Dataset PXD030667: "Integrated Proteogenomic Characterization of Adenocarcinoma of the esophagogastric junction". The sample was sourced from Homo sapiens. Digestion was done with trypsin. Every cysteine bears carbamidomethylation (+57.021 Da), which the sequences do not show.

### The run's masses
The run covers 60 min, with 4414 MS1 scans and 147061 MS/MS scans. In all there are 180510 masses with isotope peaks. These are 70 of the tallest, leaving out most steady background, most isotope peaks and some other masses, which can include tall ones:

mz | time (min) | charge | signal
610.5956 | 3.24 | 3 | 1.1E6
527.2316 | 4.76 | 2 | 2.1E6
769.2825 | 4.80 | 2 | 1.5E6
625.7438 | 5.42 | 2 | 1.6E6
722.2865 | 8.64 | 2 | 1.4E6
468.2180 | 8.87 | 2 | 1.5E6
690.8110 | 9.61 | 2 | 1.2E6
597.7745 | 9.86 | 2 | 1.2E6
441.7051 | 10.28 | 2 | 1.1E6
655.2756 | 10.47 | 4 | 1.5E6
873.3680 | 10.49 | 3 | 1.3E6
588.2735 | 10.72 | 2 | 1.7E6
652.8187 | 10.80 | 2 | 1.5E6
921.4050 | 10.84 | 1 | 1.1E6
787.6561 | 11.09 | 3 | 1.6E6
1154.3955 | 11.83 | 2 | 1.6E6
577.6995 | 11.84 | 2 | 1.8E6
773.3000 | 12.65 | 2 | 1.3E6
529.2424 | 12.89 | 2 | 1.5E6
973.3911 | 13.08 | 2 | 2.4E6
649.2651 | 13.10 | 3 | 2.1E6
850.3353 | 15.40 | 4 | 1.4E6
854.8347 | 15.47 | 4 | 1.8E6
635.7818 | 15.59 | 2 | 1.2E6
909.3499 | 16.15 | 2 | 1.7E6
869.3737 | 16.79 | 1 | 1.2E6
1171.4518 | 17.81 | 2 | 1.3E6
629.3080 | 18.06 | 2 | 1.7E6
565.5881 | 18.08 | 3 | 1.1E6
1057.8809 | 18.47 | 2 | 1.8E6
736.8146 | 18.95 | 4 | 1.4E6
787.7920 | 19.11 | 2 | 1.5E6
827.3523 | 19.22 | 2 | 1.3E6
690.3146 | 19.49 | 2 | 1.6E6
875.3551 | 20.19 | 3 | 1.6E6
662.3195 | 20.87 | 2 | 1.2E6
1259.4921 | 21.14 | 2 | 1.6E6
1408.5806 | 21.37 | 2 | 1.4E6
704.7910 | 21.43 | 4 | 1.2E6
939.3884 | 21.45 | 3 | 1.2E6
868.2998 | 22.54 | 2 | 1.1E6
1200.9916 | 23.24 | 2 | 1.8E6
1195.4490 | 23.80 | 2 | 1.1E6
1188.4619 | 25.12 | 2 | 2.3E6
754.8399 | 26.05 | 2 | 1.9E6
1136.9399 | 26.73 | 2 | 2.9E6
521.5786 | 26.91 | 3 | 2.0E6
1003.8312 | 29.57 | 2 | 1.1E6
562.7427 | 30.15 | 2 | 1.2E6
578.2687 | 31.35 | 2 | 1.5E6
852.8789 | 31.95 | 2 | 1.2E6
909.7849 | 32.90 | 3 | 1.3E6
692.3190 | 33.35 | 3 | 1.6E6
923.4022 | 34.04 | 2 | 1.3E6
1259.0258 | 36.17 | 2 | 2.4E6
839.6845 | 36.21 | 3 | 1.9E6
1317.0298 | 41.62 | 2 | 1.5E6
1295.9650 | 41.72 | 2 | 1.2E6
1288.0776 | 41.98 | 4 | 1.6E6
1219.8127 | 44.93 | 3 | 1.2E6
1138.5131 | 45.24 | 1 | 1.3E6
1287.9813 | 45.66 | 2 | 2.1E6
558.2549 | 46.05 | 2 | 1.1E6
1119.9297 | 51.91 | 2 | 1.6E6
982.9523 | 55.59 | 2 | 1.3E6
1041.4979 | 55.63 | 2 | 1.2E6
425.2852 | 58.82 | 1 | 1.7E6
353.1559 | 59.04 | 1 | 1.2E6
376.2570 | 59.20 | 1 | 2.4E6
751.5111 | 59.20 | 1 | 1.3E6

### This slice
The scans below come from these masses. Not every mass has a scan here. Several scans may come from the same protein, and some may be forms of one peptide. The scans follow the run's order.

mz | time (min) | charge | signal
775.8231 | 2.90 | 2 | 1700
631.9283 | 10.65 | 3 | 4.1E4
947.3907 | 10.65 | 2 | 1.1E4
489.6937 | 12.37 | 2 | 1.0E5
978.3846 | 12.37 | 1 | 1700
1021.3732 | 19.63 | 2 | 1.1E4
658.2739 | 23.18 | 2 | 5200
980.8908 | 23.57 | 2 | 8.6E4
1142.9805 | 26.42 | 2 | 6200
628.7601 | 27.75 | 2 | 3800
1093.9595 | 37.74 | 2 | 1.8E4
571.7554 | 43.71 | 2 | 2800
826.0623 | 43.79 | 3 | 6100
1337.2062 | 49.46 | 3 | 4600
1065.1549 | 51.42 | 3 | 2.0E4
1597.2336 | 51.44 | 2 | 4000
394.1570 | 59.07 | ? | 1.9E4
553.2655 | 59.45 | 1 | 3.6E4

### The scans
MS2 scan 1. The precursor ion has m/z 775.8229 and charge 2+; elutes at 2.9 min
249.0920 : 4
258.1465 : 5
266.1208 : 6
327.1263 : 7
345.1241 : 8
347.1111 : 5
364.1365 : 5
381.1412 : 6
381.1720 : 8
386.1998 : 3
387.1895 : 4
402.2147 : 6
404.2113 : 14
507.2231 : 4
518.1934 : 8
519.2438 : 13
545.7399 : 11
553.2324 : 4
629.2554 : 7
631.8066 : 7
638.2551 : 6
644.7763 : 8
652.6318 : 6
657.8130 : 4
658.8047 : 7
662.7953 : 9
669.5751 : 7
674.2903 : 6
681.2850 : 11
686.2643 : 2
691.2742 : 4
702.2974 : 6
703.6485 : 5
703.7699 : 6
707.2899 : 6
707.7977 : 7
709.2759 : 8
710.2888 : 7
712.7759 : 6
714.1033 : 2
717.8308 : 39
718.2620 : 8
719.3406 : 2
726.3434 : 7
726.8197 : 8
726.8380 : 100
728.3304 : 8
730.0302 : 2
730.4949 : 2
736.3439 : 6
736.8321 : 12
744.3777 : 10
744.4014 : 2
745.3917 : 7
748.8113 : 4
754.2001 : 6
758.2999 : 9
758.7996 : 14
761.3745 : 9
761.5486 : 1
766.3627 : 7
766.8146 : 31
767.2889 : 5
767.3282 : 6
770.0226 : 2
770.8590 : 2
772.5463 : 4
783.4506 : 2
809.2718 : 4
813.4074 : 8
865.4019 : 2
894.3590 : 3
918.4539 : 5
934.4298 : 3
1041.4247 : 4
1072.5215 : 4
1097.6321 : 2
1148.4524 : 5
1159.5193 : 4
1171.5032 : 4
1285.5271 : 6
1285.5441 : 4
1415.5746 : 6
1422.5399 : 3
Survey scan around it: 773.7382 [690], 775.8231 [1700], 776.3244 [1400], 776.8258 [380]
ID: HQDTASS(ph)PKDQEK
Match confidence: likely, 80%
Not ruled out: HQDTAS(ph)SPKDQEK, unlikely, 10%; HQDT(ph)ASSPKDQEK, unlikely, 5%
These differ only in where the modification sits.
Annotated peaks under the best match:
mz,ion
249.0920,b2-NH3
258.1465,y2-H2O
266.1208,b2
386.1998,y3-H2O
387.1895,y3-NH3
404.2113,y3
519.2438,y4
553.2324,b5
629.2554,b11-H2O++
638.2551,b11++
707.2899,y12++
707.7977,y12++ isotope
709.2759,b7-H3PO4
726.8380,precursor-H3PO4++
744.3777,y6
766.8146,precursor-H2O++
767.3282,precursor-NH3++
813.4074,y7-H3PO4
894.3590,y7-NH3
934.4298,b9-H3PO4
1072.5215,y10-H3PO4
1285.5271,y11

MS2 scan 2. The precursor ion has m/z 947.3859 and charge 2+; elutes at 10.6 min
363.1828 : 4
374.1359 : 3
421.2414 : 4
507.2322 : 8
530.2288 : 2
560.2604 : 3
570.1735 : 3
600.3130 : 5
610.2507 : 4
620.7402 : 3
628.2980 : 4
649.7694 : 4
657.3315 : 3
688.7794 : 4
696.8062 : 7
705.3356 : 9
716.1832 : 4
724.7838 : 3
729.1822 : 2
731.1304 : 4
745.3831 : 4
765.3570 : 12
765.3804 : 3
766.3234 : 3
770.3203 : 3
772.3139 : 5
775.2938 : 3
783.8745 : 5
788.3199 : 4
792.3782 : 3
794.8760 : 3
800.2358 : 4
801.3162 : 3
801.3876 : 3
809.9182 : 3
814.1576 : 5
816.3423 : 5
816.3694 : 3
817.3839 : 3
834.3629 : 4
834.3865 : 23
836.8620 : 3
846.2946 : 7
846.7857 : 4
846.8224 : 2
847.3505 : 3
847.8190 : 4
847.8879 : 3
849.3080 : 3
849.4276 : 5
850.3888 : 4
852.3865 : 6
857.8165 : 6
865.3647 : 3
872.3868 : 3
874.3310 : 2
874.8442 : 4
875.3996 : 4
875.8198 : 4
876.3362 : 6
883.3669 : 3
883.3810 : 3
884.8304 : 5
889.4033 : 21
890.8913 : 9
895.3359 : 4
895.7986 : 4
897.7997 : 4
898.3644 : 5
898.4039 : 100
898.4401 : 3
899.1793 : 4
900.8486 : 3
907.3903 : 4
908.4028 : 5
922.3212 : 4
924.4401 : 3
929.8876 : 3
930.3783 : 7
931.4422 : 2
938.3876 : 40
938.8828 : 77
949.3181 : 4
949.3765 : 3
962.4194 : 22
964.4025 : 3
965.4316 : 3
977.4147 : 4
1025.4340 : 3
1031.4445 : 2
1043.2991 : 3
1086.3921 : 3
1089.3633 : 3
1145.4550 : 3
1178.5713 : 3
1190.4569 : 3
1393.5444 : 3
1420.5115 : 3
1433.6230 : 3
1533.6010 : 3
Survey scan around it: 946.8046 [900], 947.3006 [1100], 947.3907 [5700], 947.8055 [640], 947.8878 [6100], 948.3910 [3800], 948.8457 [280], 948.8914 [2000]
ID: EQDRVHS(ph)PCPTSGSEK
Match confidence: confident, 99%
Not ruled out: n/a
Annotated peaks:
mz,ion
363.1828,y3
507.2322,y5
628.2980,b5
705.3356,y7
765.3570,b6
834.3865,b7-H3PO4
847.3505,y8-H2O
865.3647,y8
874.3310,b15++
898.4039,precursor-H3PO4++
938.3876,precursor-H2O++
938.8828,precursor-H2O++ isotope
962.4194,y9
1031.4445,y10-H3PO4
1433.6230,b13-H3PO4

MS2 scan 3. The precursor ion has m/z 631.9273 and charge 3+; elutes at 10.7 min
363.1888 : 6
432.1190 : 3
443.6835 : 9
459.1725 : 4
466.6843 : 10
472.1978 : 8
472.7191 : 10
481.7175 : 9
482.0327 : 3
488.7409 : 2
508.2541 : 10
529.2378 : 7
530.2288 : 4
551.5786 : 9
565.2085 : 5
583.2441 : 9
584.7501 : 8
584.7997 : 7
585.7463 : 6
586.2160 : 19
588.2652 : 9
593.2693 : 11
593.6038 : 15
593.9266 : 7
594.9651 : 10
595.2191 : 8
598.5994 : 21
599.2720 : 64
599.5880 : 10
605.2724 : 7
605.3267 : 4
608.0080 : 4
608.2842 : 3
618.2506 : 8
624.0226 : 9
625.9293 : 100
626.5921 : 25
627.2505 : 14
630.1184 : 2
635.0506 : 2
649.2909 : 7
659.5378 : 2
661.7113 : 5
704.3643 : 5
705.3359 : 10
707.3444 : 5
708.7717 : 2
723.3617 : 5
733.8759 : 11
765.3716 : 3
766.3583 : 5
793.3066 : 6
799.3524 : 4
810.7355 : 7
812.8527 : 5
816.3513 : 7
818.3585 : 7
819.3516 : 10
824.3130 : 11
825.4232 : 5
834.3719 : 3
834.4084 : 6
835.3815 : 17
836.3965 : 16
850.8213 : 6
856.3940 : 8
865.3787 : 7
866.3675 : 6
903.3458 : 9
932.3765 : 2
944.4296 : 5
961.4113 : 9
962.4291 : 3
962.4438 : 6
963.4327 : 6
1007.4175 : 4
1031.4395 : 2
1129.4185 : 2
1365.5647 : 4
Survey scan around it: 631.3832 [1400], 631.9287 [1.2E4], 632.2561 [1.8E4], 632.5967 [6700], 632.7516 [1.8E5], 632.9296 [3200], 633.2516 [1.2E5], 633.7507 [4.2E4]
Same neutral mass as scan 2, at another charge and at about the same time. Shared peaks include that scan's b6, y3, y7, y8 and y9.
ID: EQDRVHS(ph)PCPTSGSEK
Match confidence: confident, 99%
Not ruled out: n/a
Annotated peaks:
mz,ion
363.1888,y3
466.6843,b7++
472.7191,y9-H2O++
481.7175,y9++
529.2378,b4
565.2085,y10++
584.7501,y11-H3PO4++
586.2160,b9-H2O++
595.2191,b9++
599.2720,precursor-H3PO4+++
608.2842,y6
625.9293,precursor-H2O+++
705.3359,y7
765.3716,b6
834.3719,b7-H3PO4
865.3787,y8
932.3765,b7
944.4296,y9-H2O
962.4291,y9
1031.4395,y10-H3PO4
1129.4185,y10
1365.5647,y12

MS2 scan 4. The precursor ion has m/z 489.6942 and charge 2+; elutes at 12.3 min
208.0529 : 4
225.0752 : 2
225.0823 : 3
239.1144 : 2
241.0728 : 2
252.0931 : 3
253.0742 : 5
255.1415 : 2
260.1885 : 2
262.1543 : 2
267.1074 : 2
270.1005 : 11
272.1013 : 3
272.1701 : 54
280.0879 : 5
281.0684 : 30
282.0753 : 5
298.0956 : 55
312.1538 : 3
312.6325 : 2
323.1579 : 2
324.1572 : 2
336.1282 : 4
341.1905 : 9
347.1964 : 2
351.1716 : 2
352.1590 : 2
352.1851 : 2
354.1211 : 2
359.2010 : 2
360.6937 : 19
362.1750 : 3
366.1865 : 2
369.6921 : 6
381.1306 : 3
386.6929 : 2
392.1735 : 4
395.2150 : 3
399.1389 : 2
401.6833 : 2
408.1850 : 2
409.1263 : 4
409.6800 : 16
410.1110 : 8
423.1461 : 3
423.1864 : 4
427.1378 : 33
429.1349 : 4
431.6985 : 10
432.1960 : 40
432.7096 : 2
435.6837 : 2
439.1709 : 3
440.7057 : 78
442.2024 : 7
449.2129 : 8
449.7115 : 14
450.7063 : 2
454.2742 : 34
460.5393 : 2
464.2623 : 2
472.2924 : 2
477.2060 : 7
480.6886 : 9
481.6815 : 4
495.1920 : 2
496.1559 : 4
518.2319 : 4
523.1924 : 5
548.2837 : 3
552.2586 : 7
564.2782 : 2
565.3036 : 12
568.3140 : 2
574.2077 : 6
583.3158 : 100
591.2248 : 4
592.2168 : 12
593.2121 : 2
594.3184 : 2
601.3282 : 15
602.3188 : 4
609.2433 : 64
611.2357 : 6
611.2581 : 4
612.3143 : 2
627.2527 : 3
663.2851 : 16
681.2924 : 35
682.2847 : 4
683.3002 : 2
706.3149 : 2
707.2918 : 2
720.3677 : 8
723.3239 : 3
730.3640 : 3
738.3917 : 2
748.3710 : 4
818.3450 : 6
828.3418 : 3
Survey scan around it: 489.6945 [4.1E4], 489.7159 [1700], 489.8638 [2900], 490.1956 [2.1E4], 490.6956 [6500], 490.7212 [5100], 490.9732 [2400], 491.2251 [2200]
ID: CHELS(ph)PR
Match confidence: confident, 99%
Not ruled out: n/a
Annotated peaks:
mz,ion
239.1144,internal HE-CO
255.1415,y2-NH3
267.1074,internal HE
270.1005,a2
272.1701,y2
280.0879,b2-H2O
298.0956,b2
341.1905,y3-H3PO4
360.6937,y6-H3PO4++
399.1389,a3
409.1263,b3-H2O
409.6800,y6++
427.1378,b3
439.1709,y3
440.7057,precursor-H3PO4++
454.2742,y4-H3PO4
480.6886,precursor-H2O++
552.2586,y4
583.3158,y5-H3PO4
609.2433,b5-H3PO4
663.2851,y5-H2O
681.2924,y5
720.3677,y6-H3PO4
818.3450,y6

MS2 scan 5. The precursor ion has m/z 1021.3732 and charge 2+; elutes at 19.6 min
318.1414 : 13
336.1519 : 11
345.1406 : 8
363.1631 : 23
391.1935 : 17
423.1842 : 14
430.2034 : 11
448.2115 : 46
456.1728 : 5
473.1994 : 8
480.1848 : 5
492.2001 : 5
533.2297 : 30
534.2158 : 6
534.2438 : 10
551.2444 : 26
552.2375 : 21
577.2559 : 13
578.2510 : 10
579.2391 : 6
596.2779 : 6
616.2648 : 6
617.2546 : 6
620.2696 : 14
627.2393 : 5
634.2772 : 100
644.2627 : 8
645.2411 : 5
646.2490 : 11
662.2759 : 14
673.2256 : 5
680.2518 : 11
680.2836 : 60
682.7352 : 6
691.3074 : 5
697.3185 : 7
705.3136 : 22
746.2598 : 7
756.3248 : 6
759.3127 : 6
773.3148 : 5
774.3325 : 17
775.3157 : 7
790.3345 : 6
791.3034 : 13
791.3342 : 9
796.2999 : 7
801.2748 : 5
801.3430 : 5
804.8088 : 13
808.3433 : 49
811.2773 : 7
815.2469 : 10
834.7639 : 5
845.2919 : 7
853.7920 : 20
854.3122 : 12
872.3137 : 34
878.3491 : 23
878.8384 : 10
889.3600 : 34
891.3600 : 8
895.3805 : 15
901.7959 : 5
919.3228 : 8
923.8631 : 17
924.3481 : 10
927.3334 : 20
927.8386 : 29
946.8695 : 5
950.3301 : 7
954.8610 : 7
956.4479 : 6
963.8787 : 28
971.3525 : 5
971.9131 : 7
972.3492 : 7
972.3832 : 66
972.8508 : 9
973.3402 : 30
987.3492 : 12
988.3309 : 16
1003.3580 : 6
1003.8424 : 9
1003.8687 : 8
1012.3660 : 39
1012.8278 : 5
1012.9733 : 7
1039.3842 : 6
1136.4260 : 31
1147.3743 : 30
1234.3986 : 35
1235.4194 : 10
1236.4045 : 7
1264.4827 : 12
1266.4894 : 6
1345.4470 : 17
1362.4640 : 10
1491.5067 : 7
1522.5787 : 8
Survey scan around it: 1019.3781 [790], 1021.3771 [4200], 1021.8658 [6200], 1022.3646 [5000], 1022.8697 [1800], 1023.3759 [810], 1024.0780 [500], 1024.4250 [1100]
ID: TSFSQEQSCDS(ph)AGEGSER
Match confidence: confident, 99%
Not ruled out: n/a
Annotated peaks:
mz,ion
318.1414,b3-H2O
336.1519,b3
345.1406,internal SQE
363.1631,internal FSQ
391.1935,y3
423.1842,b4
430.2034,y4-H2O
448.2115,y4
473.1994,internal SQEQ
533.2297,b5-H2O
534.2158,b5-NH3
551.2444,b5
577.2559,y5
616.2648,y6-H2O
617.2546,y6-NH3
634.2772,y6
662.2759,b6-H2O
673.2256,y12-NH3++
680.2836,b6
705.3136,y7
746.2598,y13++
774.3325,y8-H3PO4
790.3345,b7-H2O
791.3342,b7-NH3
801.2748,y14-H2O++
804.8088,y15-H3PO4++
808.3433,b7
845.2919,y15-NH3++
853.7920,y15++
854.3122,y8-H2O
872.3137,y8
878.3491,b8-NH3
889.3600,y9-H3PO4
895.3805,b8
927.3334,y16++
927.8386,y16++ isotope
972.3832,precursor-H3PO4++
987.3492,y9
1012.3660,precursor-H2O++
1136.4260,y11-H3PO4
1147.3743,y10
1234.3986,y11
1264.4827,y12-H3PO4
1345.4470,y12-NH3
1362.4640,y12
1491.5067,y13

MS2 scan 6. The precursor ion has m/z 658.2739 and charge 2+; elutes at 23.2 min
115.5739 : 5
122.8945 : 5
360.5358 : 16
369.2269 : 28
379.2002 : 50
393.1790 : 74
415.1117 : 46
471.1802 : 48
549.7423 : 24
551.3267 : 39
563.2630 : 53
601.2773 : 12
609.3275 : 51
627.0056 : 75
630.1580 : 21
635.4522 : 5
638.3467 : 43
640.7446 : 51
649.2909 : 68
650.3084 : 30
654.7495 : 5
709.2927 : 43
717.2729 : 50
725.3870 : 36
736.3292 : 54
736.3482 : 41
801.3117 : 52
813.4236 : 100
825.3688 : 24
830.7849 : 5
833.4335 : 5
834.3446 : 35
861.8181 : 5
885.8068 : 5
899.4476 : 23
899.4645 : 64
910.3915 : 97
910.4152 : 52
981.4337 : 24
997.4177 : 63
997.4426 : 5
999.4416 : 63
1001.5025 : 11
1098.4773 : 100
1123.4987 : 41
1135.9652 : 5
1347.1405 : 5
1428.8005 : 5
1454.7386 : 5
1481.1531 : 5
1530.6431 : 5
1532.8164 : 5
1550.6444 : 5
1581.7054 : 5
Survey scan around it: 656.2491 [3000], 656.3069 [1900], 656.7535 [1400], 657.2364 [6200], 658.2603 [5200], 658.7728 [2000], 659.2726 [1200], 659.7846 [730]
ID: GCTSSSSLS(ph)PPR
Match confidence: probable, 95%
Not ruled out: n/a
Annotated peaks:
mz,ion
369.2269,y3
549.7423,y10++
551.3267,y5-H3PO4
725.3870,y7-H3PO4
736.3482,y6
899.4645,y9-H3PO4
910.3915,y8
997.4426,y9
1098.4773,y10

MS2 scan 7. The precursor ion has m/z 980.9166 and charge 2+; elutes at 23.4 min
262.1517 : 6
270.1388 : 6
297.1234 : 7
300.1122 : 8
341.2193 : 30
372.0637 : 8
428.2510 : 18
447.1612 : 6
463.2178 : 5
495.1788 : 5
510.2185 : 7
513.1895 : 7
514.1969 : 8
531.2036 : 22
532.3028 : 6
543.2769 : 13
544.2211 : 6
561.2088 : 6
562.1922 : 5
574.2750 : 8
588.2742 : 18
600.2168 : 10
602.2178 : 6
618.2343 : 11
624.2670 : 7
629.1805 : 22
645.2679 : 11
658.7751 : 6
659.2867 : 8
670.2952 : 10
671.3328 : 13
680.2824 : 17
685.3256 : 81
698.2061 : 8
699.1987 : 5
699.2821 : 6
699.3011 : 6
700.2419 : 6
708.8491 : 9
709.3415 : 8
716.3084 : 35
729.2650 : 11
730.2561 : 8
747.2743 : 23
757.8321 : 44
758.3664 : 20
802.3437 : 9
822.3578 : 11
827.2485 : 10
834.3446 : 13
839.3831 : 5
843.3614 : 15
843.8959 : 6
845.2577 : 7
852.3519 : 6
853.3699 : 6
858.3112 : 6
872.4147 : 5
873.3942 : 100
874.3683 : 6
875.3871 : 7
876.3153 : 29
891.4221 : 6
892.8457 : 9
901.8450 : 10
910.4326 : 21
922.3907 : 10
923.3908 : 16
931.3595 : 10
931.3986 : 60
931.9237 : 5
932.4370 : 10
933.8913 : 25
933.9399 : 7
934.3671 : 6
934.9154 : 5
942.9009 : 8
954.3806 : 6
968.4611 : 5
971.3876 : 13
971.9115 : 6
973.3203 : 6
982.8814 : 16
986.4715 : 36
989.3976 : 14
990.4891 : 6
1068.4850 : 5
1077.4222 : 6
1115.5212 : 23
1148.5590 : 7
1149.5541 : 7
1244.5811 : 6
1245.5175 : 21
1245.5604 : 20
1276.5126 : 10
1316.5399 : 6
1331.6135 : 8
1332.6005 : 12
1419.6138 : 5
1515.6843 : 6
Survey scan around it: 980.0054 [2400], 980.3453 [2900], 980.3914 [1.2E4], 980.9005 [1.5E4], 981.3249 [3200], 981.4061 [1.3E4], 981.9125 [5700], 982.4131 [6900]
ID: STEEPTAPAS(ph)PQPPNDSR
Match confidence: confident, 99%
Not ruled out: n/a
Annotated peaks:
mz,ion
262.1517,y2
544.2211,b5
574.2750,y11-H3PO4++
588.2742,y5
645.2679,b6
658.7751,y12++
685.3256,y6
708.8491,y14-H3PO4++
716.3084,b7
757.8321,y14++
822.3578,y15++
910.4326,y8
931.9237,precursor-H3PO4++
971.9115,precursor-H2O++
1077.4222,y9
1245.5175,y11
1276.5126,b12
1316.5399,y12

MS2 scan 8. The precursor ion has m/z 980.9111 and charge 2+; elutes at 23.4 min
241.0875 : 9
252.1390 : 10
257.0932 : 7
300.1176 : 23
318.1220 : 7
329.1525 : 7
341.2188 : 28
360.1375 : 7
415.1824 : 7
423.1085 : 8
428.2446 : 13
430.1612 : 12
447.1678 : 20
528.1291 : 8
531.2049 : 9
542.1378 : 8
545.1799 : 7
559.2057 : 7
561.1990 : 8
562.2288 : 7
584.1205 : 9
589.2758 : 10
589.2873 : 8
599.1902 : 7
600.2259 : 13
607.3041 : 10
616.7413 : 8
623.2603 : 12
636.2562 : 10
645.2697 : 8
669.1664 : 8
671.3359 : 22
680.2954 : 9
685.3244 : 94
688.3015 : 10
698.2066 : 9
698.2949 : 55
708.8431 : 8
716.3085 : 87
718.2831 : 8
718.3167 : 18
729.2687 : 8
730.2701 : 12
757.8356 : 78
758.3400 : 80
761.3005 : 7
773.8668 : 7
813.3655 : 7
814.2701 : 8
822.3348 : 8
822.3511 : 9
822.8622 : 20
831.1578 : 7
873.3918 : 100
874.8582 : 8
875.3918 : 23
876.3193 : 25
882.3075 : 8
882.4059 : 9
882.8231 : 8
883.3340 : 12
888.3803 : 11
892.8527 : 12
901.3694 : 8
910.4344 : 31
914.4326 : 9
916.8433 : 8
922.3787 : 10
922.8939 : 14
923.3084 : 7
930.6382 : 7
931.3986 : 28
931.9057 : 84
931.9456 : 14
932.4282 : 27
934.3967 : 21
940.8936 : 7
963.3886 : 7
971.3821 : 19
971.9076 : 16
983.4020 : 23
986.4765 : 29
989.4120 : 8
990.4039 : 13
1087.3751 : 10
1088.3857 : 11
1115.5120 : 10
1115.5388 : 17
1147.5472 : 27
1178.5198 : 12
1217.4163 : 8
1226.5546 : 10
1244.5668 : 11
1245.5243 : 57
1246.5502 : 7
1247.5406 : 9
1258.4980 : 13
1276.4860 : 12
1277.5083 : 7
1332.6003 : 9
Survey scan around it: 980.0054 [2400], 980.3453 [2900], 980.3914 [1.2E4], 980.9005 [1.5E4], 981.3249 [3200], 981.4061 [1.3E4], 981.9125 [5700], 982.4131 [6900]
The same precursor as scan 7 and at about the same time. Recurring here: scan 7's b6, b7, b12, y6, y8, y11, y14++ and y15++.
ID: STEEPTAPAS(ph)PQPPNDSR
Match confidence: probable, 90%
Not ruled out: n/a
Annotated peaks:
mz,ion
300.1176,b3-H2O
360.1375,internal TEE
447.1678,b4
623.2603,y11++
645.2697,b6
685.3244,y6
698.2949,b7-H2O
708.8431,y14-H3PO4++
716.3085,b7
757.8356,y14++
758.3400,y14++ isotope
813.3655,b8
822.3511,y15++
910.4344,y8
931.9456,precursor-H3PO4++
971.9076,precursor-H2O++
1147.5472,y11-H3PO4
1178.5198,b12-H3PO4
1245.5243,y11
1258.4980,b12-H2O
1276.4860,b12

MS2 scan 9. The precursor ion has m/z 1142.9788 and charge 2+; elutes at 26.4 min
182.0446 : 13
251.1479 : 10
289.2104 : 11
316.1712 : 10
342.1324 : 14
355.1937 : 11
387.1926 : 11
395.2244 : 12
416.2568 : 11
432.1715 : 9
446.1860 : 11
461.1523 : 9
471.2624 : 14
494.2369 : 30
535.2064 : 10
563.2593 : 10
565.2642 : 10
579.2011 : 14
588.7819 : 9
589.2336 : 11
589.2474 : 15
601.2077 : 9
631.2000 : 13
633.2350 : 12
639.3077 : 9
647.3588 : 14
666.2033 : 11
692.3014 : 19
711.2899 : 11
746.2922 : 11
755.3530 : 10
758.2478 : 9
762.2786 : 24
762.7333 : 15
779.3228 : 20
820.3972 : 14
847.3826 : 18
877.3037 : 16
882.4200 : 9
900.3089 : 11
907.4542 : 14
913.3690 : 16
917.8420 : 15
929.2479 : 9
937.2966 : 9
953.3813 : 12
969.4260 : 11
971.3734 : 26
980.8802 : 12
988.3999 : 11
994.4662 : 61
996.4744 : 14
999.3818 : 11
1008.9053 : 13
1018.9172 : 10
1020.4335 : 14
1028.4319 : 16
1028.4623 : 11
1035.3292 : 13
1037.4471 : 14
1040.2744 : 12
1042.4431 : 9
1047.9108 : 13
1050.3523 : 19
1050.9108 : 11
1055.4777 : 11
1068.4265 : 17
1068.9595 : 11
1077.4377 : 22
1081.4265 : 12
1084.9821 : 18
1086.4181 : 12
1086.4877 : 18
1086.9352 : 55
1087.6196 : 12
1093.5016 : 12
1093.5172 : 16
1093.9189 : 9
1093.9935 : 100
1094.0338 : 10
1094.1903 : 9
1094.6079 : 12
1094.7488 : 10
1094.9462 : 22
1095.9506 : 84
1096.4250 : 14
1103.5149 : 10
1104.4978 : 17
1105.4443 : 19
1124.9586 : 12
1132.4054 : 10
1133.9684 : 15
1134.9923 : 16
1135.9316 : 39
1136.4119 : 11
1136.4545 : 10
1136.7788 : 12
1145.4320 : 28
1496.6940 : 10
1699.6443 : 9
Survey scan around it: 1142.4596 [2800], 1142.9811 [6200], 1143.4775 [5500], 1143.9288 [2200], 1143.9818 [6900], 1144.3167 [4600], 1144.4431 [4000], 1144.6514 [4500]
ID: IHQDS(ph)ESGDELSSSSTEQIR
Match confidence: possible, 55%
Not ruled out: IHQDSES(ph)GDELSSSSTEQIR, possible, 45%
These differ only in where the modification sits.
Annotated peaks under the best match:
mz,ion
251.1479,b2
416.2568,y3
446.1860,internal STEQ
494.2369,b4
563.2593,b5-H3PO4
692.3014,b6-H3PO4
779.3228,b7-H3PO4
820.3972,y7
847.3826,y16-H3PO4++
877.3037,b7
907.4542,y8
994.4662,y9
999.3818,b18++
1008.9053,y18-H2O++
1037.4471,y19-H3PO4++
1077.4377,y19-H2O++
1086.4181,y19++
1093.9935,precursor-H3PO4++
1133.9684,precursor-H2O++

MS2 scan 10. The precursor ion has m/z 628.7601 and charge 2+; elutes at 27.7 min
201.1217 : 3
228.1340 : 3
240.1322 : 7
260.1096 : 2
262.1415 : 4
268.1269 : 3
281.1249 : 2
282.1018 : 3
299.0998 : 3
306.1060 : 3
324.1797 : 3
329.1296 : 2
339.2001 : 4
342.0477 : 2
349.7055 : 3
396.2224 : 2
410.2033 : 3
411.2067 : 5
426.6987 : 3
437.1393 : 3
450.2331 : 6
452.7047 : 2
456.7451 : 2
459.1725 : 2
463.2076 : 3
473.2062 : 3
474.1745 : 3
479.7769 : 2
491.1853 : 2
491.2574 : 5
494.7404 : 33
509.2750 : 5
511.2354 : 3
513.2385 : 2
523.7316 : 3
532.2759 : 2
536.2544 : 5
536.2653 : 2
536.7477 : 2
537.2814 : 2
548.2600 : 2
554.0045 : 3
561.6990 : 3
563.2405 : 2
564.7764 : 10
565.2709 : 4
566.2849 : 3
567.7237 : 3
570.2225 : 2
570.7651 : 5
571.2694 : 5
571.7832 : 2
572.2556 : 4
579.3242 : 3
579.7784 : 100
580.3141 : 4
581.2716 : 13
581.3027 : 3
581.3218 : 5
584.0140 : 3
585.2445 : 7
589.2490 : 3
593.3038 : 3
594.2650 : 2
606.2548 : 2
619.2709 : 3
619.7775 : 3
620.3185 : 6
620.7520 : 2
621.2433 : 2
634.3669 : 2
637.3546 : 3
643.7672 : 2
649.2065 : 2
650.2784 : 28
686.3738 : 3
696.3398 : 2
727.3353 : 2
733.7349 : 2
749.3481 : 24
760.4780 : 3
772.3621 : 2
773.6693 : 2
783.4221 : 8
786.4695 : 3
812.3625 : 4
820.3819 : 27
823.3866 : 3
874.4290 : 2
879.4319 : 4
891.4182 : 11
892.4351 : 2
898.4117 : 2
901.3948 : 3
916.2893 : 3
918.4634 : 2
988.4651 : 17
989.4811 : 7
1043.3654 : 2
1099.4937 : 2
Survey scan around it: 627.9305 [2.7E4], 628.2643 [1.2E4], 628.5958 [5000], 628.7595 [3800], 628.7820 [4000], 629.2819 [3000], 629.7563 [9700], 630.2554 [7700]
ID: ST(ph)PAAVGAMEDK
Match confidence: probable, 95%
Not ruled out: n/a
Annotated peaks:
mz,ion
228.1340,internal AVG
240.1322,internal PAA
262.1415,y2
268.1269,b3-H3PO4
339.2001,internal PAAV
396.2224,internal PAAVG
410.2033,b5-H3PO4
437.1393,b4
494.7404,y10++
509.2750,b6-H3PO4
536.2653,y11-H3PO4++
566.2849,b7-H3PO4
579.7784,precursor-H3PO4++
585.2445,y11++
650.2784,y6
749.3481,y7
820.3819,y8
891.4182,y9
988.4651,y10

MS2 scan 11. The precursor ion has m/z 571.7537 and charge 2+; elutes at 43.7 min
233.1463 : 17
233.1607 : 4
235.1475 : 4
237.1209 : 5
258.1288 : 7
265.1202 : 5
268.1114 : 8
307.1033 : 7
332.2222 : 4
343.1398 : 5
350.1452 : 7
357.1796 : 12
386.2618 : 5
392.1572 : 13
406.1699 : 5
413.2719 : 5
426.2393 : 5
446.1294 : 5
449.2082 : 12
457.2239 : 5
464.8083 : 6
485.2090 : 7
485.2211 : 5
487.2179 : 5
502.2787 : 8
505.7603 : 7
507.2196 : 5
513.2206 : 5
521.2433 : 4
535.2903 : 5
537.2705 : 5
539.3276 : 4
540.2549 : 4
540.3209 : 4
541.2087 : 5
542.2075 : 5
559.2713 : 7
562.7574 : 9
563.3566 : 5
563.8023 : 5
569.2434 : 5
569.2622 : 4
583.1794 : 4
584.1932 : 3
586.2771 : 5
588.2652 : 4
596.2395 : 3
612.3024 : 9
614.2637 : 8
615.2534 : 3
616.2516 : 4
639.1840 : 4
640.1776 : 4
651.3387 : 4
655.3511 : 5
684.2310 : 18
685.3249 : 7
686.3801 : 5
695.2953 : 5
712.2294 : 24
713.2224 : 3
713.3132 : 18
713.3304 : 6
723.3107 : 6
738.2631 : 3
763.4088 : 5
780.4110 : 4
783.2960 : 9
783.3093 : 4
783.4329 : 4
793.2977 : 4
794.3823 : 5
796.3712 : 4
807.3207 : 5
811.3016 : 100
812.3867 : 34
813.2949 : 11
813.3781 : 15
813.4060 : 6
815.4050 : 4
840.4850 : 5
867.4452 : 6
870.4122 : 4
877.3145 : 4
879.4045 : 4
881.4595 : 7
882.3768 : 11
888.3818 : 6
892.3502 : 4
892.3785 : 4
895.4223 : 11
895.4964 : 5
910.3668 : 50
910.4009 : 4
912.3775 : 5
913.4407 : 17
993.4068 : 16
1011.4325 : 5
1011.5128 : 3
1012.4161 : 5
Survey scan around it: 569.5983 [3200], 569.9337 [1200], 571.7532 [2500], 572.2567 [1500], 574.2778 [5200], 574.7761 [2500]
ID: TYT(ph)HEVVTL
Match confidence: likely, 80%
Not ruled out: T(ph)YTHEVVTL, unlikely, 15%
These differ only in where the modification sits.
Annotated peaks under the best match:
mz,ion
233.1463,y2
237.1209,a2
265.1202,b2
332.2222,y3
413.2719,y4-H2O
446.1294,b3
457.2239,b8-H3PO4++
485.2090,b4-H3PO4
521.2433,y8++
562.7574,precursor-H2O++
614.2637,b5-H3PO4
712.2294,b5
713.3304,b6-H3PO4
780.4110,y7-H3PO4
783.3093,a6
793.2977,b6-H2O
811.3016,b6
812.3867,b7-H3PO4
882.3768,a7
892.3502,b7-H2O
910.3668,b7
913.4407,b8-H3PO4
993.4068,b8-H2O
1011.4325,b8

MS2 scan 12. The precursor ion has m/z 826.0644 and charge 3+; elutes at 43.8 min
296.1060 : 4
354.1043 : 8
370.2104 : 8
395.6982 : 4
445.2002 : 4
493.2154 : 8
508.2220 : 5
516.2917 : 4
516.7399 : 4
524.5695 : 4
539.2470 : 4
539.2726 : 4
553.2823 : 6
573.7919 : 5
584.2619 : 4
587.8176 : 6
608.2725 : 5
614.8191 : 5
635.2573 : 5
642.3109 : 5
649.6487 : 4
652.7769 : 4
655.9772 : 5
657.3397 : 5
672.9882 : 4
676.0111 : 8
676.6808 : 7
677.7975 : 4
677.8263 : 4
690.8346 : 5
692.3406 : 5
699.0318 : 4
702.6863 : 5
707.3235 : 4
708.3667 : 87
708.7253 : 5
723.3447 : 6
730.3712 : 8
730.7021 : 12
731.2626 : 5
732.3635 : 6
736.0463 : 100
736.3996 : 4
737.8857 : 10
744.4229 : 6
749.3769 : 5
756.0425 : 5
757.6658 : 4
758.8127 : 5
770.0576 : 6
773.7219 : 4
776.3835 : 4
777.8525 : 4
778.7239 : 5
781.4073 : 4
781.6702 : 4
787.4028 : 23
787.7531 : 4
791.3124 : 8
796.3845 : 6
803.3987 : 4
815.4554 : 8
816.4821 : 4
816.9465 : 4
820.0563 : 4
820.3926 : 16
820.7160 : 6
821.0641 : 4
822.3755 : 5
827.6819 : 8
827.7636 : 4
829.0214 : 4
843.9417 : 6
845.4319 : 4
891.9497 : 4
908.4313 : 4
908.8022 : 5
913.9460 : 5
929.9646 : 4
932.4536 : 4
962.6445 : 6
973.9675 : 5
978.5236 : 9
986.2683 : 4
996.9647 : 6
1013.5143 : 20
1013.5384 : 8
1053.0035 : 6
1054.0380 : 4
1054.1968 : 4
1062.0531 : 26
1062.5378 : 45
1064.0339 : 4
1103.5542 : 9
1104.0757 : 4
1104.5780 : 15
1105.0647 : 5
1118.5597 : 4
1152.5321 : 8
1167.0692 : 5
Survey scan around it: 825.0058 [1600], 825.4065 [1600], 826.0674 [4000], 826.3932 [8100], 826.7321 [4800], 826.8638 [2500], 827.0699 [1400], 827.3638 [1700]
ID: ATT(ph)PPNQGRPDSPVYANLQELK
Match confidence: likely, 80%
Not ruled out: AT(ph)TPPNQGRPDSPVYANLQELK, unlikely, 10%
These differ only in where the modification sits.
Annotated peaks under the best match:
mz,ion
354.1043,b3
493.2154,b9-H2O++
587.8176,y10++
608.2725,b11++
692.3406,b7-H3PO4
708.3667,y19+++
744.4229,y6
815.4554,y7
820.0563,precursor-H2O+++
820.3926,precursor-NH3+++
822.3755,b15-H2O++
843.9417,y15++
978.5236,y8
1013.5143,y18++
1062.0531,y19++
1103.5542,y20-H3PO4++
1152.5321,y20++

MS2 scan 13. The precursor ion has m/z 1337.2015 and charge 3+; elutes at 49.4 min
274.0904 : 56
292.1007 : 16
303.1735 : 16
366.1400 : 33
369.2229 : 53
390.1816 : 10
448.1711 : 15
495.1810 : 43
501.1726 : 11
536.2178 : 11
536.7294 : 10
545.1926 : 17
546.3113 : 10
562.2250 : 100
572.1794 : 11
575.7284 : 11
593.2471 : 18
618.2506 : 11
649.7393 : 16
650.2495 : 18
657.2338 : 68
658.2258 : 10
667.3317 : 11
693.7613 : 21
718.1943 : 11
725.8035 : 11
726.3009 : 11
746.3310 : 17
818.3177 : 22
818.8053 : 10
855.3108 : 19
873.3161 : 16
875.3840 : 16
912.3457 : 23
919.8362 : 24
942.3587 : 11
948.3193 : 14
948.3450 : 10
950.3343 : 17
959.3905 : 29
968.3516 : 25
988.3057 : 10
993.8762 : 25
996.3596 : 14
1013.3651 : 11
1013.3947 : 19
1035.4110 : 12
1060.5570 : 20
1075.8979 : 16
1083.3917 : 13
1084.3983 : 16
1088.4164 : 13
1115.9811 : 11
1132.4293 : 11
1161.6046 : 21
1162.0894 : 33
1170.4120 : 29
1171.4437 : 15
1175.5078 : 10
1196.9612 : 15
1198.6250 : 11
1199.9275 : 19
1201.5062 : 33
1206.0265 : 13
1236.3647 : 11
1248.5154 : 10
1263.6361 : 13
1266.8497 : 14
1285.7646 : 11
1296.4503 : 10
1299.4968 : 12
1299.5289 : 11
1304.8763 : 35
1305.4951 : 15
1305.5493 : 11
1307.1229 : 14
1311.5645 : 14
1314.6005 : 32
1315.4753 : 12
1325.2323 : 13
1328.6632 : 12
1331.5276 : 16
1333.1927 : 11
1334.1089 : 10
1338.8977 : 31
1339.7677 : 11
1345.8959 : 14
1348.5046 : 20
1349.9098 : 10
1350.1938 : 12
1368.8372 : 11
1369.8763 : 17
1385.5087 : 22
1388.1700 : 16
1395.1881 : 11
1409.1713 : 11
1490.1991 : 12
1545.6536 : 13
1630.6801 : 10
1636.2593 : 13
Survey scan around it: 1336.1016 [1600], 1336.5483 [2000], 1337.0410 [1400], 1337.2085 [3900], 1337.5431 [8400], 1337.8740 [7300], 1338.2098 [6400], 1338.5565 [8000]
ID: GDFQNPGDQELLSSEENYYSTSYSQSDSQCGS(ph)PPR
Match confidence: confident, 98%
Not ruled out: n/a
Annotated peaks:
mz,ion
369.2229,y3
536.2178,y4
536.7294,y10-H3PO4++
545.1926,b5-NH3
562.2250,b5
593.2471,y5
649.7393,y11++
725.8035,y13-H3PO4++
726.3009,y13-H3PO4++ isotope
818.3177,y14++
912.3457,y16++
942.3587,b9-NH3
959.3905,b9
968.3516,y8
993.8762,y17++
1083.3917,y9
1084.3983,y9 isotope
1088.4164,b10
1132.4293,y19++
1170.4120,y10
1196.9612,y20++
1201.5062,b11
1299.5289,y23-H3PO4++
1314.6005,b12
1331.5276,precursor-NH3+++
1348.5046,y23++
1385.5087,y12

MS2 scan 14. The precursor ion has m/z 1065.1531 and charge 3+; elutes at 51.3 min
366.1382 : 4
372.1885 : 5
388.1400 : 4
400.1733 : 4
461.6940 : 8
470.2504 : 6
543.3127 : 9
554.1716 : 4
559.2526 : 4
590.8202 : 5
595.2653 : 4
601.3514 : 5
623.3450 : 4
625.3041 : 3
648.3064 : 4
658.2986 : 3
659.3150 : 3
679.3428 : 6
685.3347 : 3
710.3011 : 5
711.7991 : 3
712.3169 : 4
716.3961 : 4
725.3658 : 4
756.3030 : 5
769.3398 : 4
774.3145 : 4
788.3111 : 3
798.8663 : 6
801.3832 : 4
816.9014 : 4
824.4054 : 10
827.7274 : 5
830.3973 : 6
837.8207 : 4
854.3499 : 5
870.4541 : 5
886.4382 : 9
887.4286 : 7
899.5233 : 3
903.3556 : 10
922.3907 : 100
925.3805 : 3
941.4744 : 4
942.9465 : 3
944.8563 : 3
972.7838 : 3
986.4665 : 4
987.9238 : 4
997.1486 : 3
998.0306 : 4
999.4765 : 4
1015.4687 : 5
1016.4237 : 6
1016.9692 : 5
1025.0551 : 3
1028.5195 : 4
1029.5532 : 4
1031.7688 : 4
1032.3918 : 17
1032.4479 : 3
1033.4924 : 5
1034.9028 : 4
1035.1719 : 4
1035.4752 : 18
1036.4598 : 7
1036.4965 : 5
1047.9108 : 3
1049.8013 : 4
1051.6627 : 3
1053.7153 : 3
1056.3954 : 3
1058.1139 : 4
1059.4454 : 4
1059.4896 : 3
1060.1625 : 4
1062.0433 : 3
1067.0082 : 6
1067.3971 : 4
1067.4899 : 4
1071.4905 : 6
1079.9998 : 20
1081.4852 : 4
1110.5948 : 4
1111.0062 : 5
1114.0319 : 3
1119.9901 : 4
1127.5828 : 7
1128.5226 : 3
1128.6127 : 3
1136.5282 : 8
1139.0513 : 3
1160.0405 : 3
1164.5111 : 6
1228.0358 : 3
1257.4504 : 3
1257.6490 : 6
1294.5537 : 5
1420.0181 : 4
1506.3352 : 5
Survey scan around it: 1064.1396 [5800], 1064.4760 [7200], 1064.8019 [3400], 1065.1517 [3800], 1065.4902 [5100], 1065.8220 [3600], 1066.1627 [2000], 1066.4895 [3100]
ID: VLSSTINNQAVETDEGIEEEIPDS(ph)PGIEK
Match confidence: probable, 90%
Not ruled out: n/a
Annotated peaks:
mz,ion
461.6940,y8++
470.2504,b5-H2O
543.3127,y5
601.3514,b6
710.3011,y6
711.7991,y12++
824.4054,y8-H3PO4
922.3907,y8
1028.5195,b10
1035.4752,y9
1059.4896,precursor-NH3+++
1110.5948,b11-NH3
1127.5828,b11
1164.5111,y10

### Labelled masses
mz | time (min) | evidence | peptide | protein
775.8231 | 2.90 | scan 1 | HQDTASS(ph)PKDQEK (site uncertain) | ARHGAP12
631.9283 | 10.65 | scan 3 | EQDRVHS(ph)PCPTSGSEK | RNPC3
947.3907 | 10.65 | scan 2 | EQDRVHS(ph)PCPTSGSEK | RNPC3
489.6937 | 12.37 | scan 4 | CHELS(ph)PR | TES
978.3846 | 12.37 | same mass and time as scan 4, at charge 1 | CHELS(ph)PR | TES
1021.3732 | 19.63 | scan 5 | TSFSQEQSCDS(ph)AGEGSER | ARHGAP12
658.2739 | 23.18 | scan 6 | GCTSSSSLS(ph)PPR | RNPC3
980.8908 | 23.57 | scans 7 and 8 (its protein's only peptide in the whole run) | STEEPTAPAS(ph)PQPPNDSR | SYT13 (rests on one peptide)
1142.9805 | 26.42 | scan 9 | IHQDS(ph)ESGDELSSSSTEQIR (site uncertain) | ARHGAP12
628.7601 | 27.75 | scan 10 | ST(ph)PAAVGAMEDK | TES
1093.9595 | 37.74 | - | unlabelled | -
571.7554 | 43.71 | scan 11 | TYT(ph)HEVVTL (site uncertain) | CDK2 (or a close relative)
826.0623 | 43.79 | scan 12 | ATT(ph)PPNQGRPDSPVYANLQELK (site uncertain) | ARHGAP12
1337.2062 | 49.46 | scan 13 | GDFQNPGDQELLSSEENYYSTSYSQSDSQCGS(ph)PPR | ARHGAP12
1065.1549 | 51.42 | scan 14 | VLSSTINNQAVETDEGIEEEIPDS(ph)PGIEK | ARHGAP12
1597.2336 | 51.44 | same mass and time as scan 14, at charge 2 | VLSSTINNQAVETDEGIEEEIPDS(ph)PGIEK | ARHGAP12
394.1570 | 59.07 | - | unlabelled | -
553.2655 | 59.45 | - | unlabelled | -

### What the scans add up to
- Scans 1, 5, 9, 12, 13 and 14: 6 peptides of Rho GTPase-activating protein 12 (ARHGAP12, Q8IWW6). These scans cover residues 191-250, 307-341, 454-466 and 569-597 of its 846 residues.
- Scans 2, 3 and 6: 2 peptides of RNA-binding region-containing protein 3 (RNPC3, Q96LT9). These scans cover residues 13-24 and 102-117 of its 517 residues.
- Scans 4 and 10: 2 peptides of Testin (TES, Q9UGI8). These scans cover residues 164-170 and 214-225 of its 421 residues.